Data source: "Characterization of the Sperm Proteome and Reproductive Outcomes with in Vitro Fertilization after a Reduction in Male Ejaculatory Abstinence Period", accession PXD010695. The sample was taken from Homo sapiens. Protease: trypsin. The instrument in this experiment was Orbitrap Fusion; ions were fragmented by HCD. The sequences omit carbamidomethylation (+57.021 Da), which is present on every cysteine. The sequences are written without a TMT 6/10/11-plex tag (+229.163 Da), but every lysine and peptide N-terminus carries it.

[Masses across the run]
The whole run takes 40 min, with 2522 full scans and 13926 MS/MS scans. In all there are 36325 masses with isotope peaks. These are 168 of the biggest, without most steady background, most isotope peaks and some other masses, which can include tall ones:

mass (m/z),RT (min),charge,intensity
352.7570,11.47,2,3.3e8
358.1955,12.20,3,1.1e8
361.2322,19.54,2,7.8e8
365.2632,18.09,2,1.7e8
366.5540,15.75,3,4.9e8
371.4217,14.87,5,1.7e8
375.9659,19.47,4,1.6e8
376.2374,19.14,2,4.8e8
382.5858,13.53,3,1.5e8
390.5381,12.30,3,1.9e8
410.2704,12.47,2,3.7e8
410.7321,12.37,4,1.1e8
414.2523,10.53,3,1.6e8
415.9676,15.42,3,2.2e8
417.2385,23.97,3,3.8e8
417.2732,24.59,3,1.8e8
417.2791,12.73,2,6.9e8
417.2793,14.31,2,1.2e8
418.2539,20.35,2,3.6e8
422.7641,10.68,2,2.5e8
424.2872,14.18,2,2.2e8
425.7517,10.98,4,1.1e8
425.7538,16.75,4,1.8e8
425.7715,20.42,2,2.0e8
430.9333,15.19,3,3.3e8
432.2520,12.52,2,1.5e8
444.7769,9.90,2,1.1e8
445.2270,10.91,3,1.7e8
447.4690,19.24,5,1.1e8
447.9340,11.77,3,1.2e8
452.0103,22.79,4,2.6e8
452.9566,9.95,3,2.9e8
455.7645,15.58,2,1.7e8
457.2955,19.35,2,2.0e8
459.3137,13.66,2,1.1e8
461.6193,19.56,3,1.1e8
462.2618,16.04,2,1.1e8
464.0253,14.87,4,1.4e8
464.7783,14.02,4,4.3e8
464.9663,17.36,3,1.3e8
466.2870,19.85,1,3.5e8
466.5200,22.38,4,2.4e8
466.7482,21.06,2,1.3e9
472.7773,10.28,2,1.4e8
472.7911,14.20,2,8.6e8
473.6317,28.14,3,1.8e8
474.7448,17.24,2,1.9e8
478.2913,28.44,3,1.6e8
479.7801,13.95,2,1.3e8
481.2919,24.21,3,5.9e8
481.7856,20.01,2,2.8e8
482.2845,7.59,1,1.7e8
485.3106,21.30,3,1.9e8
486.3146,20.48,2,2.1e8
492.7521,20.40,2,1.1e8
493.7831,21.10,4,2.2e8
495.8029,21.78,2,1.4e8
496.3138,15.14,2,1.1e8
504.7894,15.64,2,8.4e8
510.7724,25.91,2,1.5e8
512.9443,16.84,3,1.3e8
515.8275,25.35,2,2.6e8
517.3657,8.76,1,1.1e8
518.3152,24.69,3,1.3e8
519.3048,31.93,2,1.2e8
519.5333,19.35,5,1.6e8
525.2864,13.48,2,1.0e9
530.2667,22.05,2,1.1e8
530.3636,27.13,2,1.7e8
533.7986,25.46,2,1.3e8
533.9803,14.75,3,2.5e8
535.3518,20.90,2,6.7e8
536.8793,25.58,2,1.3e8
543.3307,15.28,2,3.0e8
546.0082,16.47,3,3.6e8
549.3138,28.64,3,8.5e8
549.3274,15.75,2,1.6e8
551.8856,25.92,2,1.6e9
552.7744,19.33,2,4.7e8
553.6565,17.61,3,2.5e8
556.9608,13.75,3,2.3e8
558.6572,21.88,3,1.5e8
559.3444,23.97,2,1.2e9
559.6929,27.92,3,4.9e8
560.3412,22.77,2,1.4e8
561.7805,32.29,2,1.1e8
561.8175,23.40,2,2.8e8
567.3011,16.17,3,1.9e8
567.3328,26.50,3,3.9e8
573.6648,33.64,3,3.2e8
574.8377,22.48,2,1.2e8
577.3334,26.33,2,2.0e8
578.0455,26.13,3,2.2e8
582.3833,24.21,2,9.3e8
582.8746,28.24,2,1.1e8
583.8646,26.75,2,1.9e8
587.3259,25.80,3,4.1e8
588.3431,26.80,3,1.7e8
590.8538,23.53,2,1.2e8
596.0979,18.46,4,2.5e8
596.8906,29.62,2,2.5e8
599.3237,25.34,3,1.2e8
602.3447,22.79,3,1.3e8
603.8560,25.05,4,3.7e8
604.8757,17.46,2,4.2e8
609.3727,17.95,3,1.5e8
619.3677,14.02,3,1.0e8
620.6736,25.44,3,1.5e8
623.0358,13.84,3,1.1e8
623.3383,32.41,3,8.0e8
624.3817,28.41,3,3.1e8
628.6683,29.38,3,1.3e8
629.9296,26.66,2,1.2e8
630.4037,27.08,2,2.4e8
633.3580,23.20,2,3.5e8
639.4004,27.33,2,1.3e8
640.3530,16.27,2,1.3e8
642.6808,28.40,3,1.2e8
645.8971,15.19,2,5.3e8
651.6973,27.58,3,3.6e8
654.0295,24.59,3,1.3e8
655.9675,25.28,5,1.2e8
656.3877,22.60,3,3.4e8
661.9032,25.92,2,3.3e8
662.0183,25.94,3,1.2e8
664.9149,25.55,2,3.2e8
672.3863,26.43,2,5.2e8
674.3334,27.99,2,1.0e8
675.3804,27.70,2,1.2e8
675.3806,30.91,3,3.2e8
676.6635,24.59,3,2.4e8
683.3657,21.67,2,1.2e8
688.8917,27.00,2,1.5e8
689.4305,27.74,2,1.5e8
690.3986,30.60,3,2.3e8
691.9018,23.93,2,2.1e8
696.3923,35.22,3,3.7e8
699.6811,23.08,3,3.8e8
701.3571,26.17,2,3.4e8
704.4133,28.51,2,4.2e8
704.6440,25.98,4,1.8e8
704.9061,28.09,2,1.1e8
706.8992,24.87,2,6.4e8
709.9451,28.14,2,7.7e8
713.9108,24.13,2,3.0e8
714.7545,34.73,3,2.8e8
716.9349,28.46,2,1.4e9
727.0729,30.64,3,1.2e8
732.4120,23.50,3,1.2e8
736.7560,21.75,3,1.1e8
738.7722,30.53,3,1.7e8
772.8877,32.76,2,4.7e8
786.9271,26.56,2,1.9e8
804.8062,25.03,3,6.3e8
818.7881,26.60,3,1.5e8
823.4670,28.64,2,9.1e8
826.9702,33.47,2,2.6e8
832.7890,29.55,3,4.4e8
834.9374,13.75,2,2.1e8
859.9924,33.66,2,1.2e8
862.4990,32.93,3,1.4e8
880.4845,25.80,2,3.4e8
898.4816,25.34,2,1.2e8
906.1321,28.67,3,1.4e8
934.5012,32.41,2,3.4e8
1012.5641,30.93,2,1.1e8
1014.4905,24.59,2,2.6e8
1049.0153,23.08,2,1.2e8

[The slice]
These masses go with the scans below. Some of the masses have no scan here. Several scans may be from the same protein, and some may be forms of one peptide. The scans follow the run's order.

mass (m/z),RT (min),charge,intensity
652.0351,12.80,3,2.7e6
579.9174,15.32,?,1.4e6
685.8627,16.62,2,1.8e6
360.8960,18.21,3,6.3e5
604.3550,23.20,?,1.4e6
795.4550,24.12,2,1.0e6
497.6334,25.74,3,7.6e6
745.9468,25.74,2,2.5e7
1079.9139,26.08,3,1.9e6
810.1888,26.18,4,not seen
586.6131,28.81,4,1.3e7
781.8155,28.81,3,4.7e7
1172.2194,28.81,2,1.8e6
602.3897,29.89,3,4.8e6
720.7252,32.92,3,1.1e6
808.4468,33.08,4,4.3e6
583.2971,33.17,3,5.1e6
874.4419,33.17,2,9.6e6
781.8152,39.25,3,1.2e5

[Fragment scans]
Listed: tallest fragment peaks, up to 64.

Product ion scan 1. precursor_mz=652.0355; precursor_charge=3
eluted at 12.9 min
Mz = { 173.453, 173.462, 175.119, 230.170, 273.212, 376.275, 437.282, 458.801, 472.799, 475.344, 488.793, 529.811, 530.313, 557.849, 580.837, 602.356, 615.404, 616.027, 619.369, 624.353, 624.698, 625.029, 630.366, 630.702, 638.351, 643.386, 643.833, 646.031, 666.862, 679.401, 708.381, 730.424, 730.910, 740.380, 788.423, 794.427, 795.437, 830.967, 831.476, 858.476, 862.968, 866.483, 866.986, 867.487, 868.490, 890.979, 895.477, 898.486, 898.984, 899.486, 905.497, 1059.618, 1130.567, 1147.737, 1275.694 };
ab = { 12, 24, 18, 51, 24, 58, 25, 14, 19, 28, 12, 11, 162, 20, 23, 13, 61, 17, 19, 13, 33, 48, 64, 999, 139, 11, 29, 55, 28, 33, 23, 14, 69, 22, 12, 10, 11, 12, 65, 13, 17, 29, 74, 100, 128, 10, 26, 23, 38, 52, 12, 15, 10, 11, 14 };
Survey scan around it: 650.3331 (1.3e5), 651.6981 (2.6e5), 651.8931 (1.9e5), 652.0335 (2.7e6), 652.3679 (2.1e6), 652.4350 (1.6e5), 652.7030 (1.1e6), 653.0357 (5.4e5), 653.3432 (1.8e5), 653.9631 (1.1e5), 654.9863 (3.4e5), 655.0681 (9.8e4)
Proposed peptides:
1. AKTNADTDGM[Oxidation]VK [0.99]
Protein: Dihydrolipoyl dehydrogenase, mitochondrial (DLD, P09622)
Peak labels:
230.17,whole tag
273.21,a1
376.28,y1
437.28,b4(2+)
472.80,b5(2+)
475.34,y2
530.31,b6(2+)
580.84,b7(2+)
615.40,y4-CH4SO
630.70,parent-CH4SO(3+)
638.35,b8(2+)
646.03,parent-H2O(3+)
666.86,b9(2+)
679.40,y4
740.38,b10(2+)
794.43,y5
831.48,y6-CH4SO
895.48,y6
1059.62,b6
1275.69,b8

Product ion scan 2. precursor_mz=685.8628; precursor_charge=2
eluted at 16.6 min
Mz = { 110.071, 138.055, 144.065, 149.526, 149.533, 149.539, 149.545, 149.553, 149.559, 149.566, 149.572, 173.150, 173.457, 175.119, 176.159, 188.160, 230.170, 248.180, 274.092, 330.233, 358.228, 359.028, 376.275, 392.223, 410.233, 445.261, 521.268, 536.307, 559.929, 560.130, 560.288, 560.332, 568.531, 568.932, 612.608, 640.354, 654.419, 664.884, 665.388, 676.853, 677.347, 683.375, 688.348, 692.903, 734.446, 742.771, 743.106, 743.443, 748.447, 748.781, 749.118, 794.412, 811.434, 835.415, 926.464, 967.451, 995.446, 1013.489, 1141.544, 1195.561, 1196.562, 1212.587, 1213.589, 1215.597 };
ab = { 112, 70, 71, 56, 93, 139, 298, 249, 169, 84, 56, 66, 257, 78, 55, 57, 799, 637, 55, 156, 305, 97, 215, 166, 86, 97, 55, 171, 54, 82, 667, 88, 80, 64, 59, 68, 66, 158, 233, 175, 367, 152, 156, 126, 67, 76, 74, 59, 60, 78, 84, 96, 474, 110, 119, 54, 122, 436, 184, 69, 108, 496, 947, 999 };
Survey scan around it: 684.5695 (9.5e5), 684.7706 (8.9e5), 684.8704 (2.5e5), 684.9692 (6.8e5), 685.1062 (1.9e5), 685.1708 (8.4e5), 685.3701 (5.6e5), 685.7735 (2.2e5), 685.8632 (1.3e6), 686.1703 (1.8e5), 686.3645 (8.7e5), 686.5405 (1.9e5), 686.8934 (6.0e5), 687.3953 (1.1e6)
Proposed peptides:
1. QSDQFCK [0.99]
Protein: Glutathione S-transferase Mu 3 (GSTM3, P21266)
Peak labels:
230.17,whole tag
330.23,a1
358.23,b1
376.28,y1
445.26,b2
536.31,y2
560.29,b3
676.85,parent-H2O(2+)
677.35,parent-NH3(2+)
683.38,y3
688.35,b4
794.41,y4-NH3
811.43,y4
835.42,b5
926.46,y5
967.45,a6
995.45,b6
1013.49,y6

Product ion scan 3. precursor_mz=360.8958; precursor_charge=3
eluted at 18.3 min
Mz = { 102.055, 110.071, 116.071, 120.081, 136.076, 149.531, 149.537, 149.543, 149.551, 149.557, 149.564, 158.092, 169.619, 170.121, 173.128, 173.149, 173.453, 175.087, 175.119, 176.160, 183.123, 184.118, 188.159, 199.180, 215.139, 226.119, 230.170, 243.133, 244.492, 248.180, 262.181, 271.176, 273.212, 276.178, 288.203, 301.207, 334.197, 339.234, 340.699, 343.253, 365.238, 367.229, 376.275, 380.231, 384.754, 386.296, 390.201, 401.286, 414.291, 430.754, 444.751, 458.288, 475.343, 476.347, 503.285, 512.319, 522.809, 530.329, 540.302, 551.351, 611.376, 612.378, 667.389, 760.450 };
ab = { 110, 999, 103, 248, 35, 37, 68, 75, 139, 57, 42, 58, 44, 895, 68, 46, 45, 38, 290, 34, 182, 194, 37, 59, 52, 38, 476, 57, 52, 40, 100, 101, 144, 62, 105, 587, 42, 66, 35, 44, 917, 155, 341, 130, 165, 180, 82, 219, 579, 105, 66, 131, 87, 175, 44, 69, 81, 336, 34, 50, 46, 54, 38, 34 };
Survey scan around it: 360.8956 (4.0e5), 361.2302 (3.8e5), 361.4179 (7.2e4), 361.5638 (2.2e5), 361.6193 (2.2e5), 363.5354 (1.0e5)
Proposed peptides:
1. ALHELIR [0.99]
Protein: Dynein heavy chain domain-containing protein 1 (DNHD1, Q96M86)
Peak labels:
102.06,Imm-E
110.07,Imm-H
158.09,y1-NH3
175.12,y1
230.17,whole tag
271.18,y2-NH3
273.21,a1
276.18,b3(2+)
288.20,y2
301.21,b1
334.20,y5(2+)
340.70,b4(2+)
386.30,a2
401.29,y3
414.29,b2
512.32,y4-H2O
530.33,y4
551.35,b3
667.39,y5

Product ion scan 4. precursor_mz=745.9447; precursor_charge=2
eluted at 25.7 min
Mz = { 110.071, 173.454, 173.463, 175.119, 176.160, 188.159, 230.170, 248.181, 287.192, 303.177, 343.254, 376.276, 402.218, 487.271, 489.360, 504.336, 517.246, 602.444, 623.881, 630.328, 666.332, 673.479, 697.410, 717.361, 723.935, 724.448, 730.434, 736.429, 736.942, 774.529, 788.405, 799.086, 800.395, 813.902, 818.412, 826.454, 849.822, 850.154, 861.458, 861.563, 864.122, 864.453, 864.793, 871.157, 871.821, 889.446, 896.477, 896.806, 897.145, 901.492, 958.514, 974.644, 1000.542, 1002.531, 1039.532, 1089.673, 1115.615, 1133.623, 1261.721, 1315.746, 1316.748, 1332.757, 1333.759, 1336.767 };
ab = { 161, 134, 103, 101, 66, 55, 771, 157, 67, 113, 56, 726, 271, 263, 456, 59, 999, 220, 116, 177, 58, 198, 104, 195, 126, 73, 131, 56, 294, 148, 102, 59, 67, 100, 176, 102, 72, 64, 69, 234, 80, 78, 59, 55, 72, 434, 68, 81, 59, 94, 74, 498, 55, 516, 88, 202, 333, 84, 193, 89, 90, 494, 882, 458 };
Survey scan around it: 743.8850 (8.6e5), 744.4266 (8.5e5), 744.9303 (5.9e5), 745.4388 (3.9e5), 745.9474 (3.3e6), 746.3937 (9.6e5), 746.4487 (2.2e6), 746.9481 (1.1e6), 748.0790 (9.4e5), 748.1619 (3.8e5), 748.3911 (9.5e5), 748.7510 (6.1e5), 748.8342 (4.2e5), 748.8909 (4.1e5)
Proposed peptides:
1. GDDLSTAILK [0.99]
Protein: Transitional endoplasmic reticulum ATPase (VCP, P55072)
Peak labels:
230.17,whole tag
287.19,b1
376.28,y1
402.22,b2
489.36,y2
517.25,b3
602.44,y3
630.33,b4
673.48,y4
717.36,b5
736.94,parent-H2O(2+)
774.53,y5
800.40,b6-H2O
818.41,b6
861.56,y6
889.45,b7
974.64,y7
1002.53,b8
1089.67,y8
1115.62,b9

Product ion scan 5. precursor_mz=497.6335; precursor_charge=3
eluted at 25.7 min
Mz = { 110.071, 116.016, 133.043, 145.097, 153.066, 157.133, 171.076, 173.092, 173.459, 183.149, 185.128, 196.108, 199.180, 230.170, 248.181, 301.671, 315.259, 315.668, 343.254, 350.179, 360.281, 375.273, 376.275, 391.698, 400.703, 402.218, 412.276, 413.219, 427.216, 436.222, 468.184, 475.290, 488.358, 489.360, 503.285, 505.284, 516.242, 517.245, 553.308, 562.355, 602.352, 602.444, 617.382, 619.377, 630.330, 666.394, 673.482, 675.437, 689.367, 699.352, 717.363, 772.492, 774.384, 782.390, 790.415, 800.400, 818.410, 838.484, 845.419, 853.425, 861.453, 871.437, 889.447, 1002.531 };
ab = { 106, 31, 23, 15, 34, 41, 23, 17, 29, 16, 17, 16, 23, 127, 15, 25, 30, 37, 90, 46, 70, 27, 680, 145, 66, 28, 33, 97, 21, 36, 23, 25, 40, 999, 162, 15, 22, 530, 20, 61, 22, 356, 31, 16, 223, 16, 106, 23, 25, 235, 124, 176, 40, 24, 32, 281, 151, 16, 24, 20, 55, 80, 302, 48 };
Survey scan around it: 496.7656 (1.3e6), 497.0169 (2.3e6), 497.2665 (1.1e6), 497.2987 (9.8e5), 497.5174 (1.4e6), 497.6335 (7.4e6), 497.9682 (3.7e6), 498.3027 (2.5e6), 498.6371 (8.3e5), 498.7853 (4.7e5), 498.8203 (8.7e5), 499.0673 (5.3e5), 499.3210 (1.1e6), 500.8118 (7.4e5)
Same neutral mass as scan 4, in a different charge state and at about the same time. Recurring here: that scan's b5, b6, b7, b8, y1, y2, y3 and y4.
Proposed peptides:
1. GDDLSTAILK [0.99]
Protein: Transitional endoplasmic reticulum ATPase (VCP, P55072)
Peak labels:
145.10,internal TA-CO
157.13,internal AI-CO
173.09,internal TA
185.13,internal AI
230.17,whole tag
376.28,y1
402.22,b2
489.36,y2
517.25,b3
602.44,y3
630.33,b4
673.48,y4
689.37,a5
699.35,b5-H2O
717.36,b5
790.42,a6
800.40,b6-H2O
818.41,b6
861.45,a7
871.44,b7-H2O
889.45,b7
1002.53,b8

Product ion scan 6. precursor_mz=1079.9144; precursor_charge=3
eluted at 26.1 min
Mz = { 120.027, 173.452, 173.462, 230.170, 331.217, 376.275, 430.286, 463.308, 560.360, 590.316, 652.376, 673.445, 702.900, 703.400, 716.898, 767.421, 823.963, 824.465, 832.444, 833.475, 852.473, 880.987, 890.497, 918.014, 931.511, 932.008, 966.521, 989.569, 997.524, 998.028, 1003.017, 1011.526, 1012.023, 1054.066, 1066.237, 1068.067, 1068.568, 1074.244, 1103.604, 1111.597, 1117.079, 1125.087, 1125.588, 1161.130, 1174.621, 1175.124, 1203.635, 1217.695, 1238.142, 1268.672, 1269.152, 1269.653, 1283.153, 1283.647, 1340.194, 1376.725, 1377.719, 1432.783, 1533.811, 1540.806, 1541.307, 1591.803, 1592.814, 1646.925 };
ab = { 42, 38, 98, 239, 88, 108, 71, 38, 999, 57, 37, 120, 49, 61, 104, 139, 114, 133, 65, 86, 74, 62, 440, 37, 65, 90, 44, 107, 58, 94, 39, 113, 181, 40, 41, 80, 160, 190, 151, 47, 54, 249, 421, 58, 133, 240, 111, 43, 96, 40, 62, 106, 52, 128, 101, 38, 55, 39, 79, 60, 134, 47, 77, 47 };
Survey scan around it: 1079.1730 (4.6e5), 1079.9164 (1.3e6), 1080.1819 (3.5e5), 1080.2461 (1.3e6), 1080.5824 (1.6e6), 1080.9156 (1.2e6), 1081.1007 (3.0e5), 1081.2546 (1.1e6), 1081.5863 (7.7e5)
Proposed peptides:
1. TVCIEKNETLGGTCLNVGCIPSK [0.99]
Protein: Dihydrolipoyl dehydrogenase, mitochondrial (DLD, P09622)
Peak labels:
230.17,whole tag
331.22,b1
376.28,y1
430.29,b2
463.31,y2
560.36,y3
590.32,b3
652.38,b7(2+)
673.45,y4
703.40,b4
716.90,b8(2+)
767.42,b9(2+)
823.96,b10(2+)
824.47,b10(2+) iso1
832.44,b5
833.48,y5
852.47,b11(2+)
880.99,b12(2+)
890.50,y6
931.51,b13(2+)
932.01,b13(2+) iso1
989.57,y7
1003.02,b14-NH3(2+)
1011.53,b14(2+)
1012.02,b14(2+) iso1
1068.07,b15(2+)
1068.57,b15(2+) iso1
1074.24,parent-NH3(3+)
1103.60,y8
1125.09,b16(2+)
1125.59,b16(2+) iso1
1174.62,b17(2+)
1175.12,b17(2+) iso1
1283.15,b19(2+)
1283.65,b19(2+) iso1
1376.73,y10
1377.72,y10 iso1
1432.78,b8
1591.80,y13
1592.81,y13 iso1
1646.93,b10

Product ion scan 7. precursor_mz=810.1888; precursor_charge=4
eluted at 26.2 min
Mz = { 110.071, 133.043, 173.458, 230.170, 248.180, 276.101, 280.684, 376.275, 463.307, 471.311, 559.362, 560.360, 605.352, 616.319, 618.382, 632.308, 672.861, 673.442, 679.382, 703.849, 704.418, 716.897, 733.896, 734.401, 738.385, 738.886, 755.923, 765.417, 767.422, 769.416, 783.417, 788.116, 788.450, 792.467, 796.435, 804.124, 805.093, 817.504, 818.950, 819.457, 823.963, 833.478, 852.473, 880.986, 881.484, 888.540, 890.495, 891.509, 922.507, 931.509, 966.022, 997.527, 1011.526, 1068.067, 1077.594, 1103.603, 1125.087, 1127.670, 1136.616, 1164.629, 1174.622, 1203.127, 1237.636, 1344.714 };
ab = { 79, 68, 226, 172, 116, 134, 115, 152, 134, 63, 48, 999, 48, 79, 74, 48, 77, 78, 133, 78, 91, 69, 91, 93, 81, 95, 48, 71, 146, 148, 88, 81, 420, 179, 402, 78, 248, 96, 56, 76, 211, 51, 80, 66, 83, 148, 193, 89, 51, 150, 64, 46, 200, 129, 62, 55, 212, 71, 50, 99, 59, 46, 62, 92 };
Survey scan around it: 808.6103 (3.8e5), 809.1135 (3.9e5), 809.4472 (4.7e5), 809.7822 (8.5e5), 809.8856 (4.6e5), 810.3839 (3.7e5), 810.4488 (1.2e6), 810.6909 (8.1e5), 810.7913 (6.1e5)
Same neutral mass as scan 6, in a different charge state and at about the same time. The peaks in common include scan 6's b17(2+), y1, y2, y3, y4, y5, y6 and y8.
Proposed peptides:
1. TVCIEKNETLGGTCLNVGCIPSK [0.99]
Protein: Dihydrolipoyl dehydrogenase, mitochondrial (DLD, P09622)
Peak labels:
133.04,Imm-C(cam)
230.17,whole tag
280.68,y3(2+)
376.28,y1
463.31,y2
560.36,y3
673.44,y4
716.90,b8(2+)
767.42,b9(2+)
823.96,b10(2+)
833.48,y5
852.47,b11(2+)
880.99,b12(2+)
881.48,b12(2+) iso1
890.50,y6
922.51,b13-H2O(2+)
931.51,b13(2+)
1011.53,b14(2+)
1068.07,b15(2+)
1103.60,y8
1125.09,b16(2+)
1174.62,b17(2+)
1203.13,b18(2+)

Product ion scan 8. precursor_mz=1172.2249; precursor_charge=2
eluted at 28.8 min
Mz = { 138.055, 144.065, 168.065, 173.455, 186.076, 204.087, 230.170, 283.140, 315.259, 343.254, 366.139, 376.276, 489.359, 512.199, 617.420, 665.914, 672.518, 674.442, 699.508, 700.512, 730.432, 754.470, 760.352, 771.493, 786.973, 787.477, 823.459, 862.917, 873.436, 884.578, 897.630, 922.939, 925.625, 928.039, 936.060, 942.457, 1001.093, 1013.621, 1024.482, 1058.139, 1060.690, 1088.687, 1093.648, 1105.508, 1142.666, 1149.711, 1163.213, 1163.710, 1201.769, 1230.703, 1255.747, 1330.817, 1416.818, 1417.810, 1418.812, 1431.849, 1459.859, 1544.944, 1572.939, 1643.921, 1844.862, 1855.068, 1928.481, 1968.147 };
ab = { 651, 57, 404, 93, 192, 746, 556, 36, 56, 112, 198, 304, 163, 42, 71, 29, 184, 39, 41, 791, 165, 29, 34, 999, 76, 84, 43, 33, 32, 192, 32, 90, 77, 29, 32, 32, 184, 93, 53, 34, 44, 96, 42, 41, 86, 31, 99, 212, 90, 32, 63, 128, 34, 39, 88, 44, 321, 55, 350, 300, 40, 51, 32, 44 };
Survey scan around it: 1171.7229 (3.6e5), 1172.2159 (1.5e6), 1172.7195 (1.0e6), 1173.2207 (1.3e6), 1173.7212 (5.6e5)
Proposed peptides:
1. LKPQYLEELPGQLK [0.90]
Protein: Glutathione S-transferase Mu 3 (GSTM3, P21266)
Peak labels:
230.17,whole tag
283.14,internal PGQ
315.26,a1
343.25,b1
376.28,y1
489.36,y2
617.42,y3
665.91,b7(2+)
672.52,a2
674.44,y4
700.51,b2
730.43,b8(2+)
754.47,y5-NH3
760.35,internal PQYLEE
771.49,y5
786.97,b9(2+)
787.48,b9(2+) iso1
884.58,y6
897.63,a4
925.63,b4
928.04,b12(2+)
1001.09,y13(2+)
1013.62,y7
1060.69,a5
1088.69,b5
1142.67,y8
1163.21,parent-H2O(2+)
1163.71,parent-NH3(2+)
1201.77,b6
1255.75,y9
1330.82,b7
1418.81,y10
1459.86,b8
1544.94,a9
1572.94,b9
1643.92,y12
1855.07,b12
1968.15,b13

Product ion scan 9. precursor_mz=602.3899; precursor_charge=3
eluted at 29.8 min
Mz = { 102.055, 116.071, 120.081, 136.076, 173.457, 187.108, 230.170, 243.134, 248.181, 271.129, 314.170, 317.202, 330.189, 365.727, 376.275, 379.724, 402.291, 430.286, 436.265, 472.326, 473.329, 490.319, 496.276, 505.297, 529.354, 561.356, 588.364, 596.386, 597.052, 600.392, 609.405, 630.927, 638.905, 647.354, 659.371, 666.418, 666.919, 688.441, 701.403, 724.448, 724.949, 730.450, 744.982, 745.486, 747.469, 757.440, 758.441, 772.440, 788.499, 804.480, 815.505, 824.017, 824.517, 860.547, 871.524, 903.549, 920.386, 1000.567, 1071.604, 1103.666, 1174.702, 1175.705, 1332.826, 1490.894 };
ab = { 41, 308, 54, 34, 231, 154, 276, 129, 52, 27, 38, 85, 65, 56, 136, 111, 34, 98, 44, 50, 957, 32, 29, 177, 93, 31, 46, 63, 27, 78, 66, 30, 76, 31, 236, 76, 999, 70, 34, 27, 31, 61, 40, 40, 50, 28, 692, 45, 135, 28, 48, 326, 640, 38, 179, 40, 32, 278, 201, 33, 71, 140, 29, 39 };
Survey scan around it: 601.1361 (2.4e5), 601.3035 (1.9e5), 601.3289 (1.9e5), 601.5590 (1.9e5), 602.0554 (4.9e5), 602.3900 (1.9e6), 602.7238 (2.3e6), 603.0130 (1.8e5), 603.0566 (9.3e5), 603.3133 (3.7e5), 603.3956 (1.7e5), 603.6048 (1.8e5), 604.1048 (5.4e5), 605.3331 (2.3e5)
Proposed peptides:
1. SIVAFLKDPK [0.99]
Protein: Protein disulfide-isomerase A5 (PDIA5, Q14554)
Peak labels:
120.08,Imm-F
230.17,whole tag
317.20,b1
376.28,y1
402.29,a2
430.29,b2
473.33,y2
529.35,b3
596.39,parent-H2O(3+)
600.39,b4
609.41,b7(2+)
638.91,y7(2+)
666.92,b8(2+)
688.44,y8(2+)
744.98,y9(2+)
745.49,y9(2+) iso1
860.55,b6
1332.83,b8

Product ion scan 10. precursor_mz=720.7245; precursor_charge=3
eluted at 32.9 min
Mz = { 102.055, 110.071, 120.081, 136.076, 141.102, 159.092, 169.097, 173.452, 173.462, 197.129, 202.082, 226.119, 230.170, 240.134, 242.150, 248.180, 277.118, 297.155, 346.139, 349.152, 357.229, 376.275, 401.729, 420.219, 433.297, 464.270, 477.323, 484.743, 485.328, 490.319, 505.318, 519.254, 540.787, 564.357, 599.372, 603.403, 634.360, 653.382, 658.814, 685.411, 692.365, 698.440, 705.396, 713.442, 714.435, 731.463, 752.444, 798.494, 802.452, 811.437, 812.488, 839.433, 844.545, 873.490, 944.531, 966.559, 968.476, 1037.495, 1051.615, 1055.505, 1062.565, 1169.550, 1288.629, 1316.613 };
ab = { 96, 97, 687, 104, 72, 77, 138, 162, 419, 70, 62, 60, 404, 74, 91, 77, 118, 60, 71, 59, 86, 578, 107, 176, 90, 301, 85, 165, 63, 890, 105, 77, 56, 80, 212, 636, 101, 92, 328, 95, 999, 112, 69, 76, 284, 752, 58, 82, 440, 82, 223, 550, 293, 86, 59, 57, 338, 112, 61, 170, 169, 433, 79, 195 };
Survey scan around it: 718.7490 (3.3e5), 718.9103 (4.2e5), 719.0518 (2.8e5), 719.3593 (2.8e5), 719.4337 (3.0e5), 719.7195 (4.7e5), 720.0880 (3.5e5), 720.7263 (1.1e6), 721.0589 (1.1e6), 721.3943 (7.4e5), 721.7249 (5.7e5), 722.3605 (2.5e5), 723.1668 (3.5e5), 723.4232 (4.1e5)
Proposed peptides:
1. YAPMFESNFIQINK [0.99]
Protein: Golgi-associated RAB2 interactor protein 3 (GARIN3, Q8TC56)
Peak labels:
102.06,Imm-E
120.08,Imm-F
136.08,Imm-Y
141.10,internal AP-CO
169.10,internal AP
202.08,internal SN
230.17,whole tag
242.15,internal IQ
277.12,internal FE
349.15,internal SNF
376.28,y1
464.27,b2
490.32,y2
603.40,y3
692.37,b4
714.44,y4-NH3
731.46,y4
811.44,a5
839.43,b5
844.55,y5
968.48,b6
1037.50,b7-H2O
1055.51,b7
1169.55,b8
1288.63,a9
1316.61,b9

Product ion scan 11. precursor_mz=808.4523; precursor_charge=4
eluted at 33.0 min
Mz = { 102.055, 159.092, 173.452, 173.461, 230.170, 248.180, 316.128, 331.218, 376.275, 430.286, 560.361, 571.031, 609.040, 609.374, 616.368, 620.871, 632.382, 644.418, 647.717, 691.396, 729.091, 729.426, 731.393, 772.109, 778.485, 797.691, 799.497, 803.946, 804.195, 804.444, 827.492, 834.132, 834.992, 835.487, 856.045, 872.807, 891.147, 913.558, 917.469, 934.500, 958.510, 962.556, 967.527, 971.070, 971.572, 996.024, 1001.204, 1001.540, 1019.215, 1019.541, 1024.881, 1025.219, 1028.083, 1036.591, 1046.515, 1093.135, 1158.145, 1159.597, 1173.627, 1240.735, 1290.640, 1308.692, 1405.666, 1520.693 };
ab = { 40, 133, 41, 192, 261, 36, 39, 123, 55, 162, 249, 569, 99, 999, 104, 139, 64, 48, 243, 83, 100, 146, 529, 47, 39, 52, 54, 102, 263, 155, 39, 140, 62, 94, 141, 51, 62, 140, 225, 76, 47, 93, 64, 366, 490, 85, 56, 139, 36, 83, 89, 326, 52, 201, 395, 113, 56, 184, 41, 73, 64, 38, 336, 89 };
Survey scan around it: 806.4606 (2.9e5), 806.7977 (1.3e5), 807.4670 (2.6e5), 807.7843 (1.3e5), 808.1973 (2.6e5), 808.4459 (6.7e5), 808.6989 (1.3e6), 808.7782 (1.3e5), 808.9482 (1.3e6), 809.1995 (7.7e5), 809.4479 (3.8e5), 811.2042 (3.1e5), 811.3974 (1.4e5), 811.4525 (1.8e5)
Proposed peptides: none found

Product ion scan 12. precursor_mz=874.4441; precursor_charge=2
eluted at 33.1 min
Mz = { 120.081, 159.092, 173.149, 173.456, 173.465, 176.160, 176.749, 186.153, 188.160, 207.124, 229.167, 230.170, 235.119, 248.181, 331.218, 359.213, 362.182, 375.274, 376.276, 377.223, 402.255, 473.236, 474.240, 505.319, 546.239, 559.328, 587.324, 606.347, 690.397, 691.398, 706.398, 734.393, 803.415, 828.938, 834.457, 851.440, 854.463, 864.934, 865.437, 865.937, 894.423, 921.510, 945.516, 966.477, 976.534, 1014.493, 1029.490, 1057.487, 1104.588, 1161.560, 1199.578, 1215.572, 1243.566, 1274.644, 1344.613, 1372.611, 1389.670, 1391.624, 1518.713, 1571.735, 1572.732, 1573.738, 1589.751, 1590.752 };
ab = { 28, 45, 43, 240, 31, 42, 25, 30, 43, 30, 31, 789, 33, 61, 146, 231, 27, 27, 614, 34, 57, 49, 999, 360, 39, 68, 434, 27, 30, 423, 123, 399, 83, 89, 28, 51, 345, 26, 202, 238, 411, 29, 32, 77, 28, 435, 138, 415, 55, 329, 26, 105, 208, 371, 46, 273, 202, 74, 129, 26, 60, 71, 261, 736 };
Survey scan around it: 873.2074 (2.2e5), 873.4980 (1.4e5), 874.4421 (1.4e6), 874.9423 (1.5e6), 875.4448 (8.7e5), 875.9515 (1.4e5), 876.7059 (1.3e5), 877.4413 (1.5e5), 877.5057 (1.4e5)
Proposed peptides:
1. EDLFCYWEK [0.99]
Protein: Golgi-associated RAB2 interactor protein 3 (GARIN3, Q8TC56)
Peak labels:
120.08,Imm-F
159.09,Imm-W
230.17,whole tag
331.22,a1
359.21,b1
376.28,y1
474.24,b2
505.32,y2
559.33,a3
587.32,b3
691.40,y3
706.40,a4
734.39,b4
854.46,y4
865.44,parent-H2O(2+)
865.94,parent-NH3(2+)
894.42,b5
1014.49,y5
1029.49,a6
1057.49,b6
1161.56,y6
1215.57,a7
1243.57,b7
1274.64,y7
1344.61,a8
1372.61,b8
1389.67,y8

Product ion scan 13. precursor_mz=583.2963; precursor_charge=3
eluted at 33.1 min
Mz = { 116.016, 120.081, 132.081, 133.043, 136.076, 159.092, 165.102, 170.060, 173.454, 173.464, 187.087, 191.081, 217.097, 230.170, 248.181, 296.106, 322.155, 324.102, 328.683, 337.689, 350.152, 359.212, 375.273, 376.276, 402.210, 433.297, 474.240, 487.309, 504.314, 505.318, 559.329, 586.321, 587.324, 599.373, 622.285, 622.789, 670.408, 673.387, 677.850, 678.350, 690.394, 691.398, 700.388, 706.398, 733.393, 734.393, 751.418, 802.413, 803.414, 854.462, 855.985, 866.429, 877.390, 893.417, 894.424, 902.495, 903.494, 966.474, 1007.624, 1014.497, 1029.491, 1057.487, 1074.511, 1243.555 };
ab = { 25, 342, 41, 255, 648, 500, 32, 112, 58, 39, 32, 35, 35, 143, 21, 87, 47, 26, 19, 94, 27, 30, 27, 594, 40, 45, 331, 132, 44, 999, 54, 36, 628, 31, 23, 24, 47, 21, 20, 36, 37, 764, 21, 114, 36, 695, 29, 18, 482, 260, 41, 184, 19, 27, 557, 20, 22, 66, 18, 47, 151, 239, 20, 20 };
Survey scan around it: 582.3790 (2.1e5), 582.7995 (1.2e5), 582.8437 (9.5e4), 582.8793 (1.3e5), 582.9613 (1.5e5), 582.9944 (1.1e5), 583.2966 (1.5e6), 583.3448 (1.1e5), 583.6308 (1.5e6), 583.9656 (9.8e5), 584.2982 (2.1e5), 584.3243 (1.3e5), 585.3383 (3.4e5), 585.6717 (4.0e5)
The same neutral mass as scan 12, at another charge and at about the same time. Shared peaks include that scan's b5, b6, b7, y1, y2, y3, y4 and y5.
Proposed peptides:
1. EDLFCYWEK [0.99]
Protein: Golgi-associated RAB2 interactor protein 3 (GARIN3, Q8TC56)
Peak labels:
120.08,Imm-F
133.04,Imm-C(cam)
136.08,Imm-Y
159.09,Imm-W
230.17,whole tag
296.11,internal CY-CO
322.16,internal YW-CO
324.10,internal CY
337.69,y3-NH3(2+)
350.15,internal YW
359.21,b1
376.28,y1
474.24,b2
487.31,y2-H2O
505.32,y2
559.33,a3
587.32,b3
673.39,y3-H2O
691.40,y3
706.40,a4
734.39,b4
854.46,y4
866.43,a5
894.42,b5
1014.50,y5
1029.49,a6
1057.49,b6
1243.56,b7

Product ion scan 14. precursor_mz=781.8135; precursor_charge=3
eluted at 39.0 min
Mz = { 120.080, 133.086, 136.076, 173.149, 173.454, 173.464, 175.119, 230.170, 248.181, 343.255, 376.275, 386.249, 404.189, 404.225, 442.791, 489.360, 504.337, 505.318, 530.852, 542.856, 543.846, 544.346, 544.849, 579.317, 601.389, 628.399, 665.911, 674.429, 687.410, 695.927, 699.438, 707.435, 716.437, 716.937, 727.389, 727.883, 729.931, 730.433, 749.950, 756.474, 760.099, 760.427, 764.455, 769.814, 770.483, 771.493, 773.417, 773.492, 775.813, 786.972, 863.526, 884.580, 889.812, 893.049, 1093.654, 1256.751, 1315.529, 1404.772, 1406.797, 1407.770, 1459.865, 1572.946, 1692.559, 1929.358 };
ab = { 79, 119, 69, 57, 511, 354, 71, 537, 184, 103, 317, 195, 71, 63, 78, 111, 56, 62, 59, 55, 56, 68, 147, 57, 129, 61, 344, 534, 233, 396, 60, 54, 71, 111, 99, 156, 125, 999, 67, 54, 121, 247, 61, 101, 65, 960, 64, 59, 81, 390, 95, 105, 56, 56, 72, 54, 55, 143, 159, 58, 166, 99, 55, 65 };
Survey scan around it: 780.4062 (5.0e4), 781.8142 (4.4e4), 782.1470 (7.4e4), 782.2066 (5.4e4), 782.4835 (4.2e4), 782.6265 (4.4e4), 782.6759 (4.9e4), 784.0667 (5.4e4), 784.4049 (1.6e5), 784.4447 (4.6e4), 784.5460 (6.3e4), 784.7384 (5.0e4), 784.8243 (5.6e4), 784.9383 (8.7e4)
The same neutral mass as scan 8, in a different charge state, but 10 min later. Shared peaks include that scan's b8(2+), b9, b9(2+), y1, y2, y4, y5 and y6.
Proposed peptides:
1. LKPQYLEELPGQLK [0.99]
Protein: Glutathione S-transferase Mu 3 (GSTM3, P21266)
Peak labels:
136.08,Imm-Y
230.17,whole tag
343.26,b1
376.28,y1
386.25,y5(2+)
442.79,y6(2+)
489.36,y2
544.85,b5(2+)
601.39,b6(2+)
665.91,b7(2+)
674.43,y4
730.43,b8(2+)
771.49,y5
775.81,parent-H2O(3+)
786.97,b9(2+)
884.58,y6
1459.87,b8
1572.95,b9

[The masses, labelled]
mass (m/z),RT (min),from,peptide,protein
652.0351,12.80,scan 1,AKTNADTDGM[Oxidation]VK,DLD
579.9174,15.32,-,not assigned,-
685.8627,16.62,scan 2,QSDQFCK,GSTM3
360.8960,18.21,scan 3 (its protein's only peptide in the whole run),ALHELIR,DNHD1 (rests on one peptide)
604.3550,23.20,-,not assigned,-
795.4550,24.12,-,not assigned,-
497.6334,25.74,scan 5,GDDLSTAILK,VCP
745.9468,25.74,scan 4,GDDLSTAILK,VCP
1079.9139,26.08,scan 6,TVCIEKNETLGGTCLNVGCIPSK,DLD
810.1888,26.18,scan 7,TVCIEKNETLGGTCLNVGCIPSK,DLD
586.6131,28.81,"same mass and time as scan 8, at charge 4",LKPQYLEELPGQLK,GSTM3
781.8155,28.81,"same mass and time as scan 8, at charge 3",LKPQYLEELPGQLK,GSTM3
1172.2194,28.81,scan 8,LKPQYLEELPGQLK,GSTM3
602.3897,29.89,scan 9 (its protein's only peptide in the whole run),SIVAFLKDPK,PDIA5 (rests on one peptide)
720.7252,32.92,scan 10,YAPMFESNFIQINK,GARIN3
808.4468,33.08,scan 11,not assigned,-
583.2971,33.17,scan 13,EDLFCYWEK,GARIN3
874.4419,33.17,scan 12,EDLFCYWEK,GARIN3
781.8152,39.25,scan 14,LKPQYLEELPGQLK,GSTM3

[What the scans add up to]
- Scans 1, 6 and 7: 2 peptides of Dihydrolipoyl dehydrogenase, mitochondrial (DLD, P09622). These scans cover residues 67-89 and 429-440 of its 509 residues.
- Scans 2, 8 and 14: 2 peptides of Glutathione S-transferase Mu 3 (GSTM3, P21266). These scans cover residues 127-140 and 203-209 of its 225 residues.
- Scans 10, 12 and 13: 2 peptides of Golgi-associated RAB2 interactor protein 3 (GARIN3, Q8TC56). These scans cover residues 43-56 and 162-170 of its 605 residues.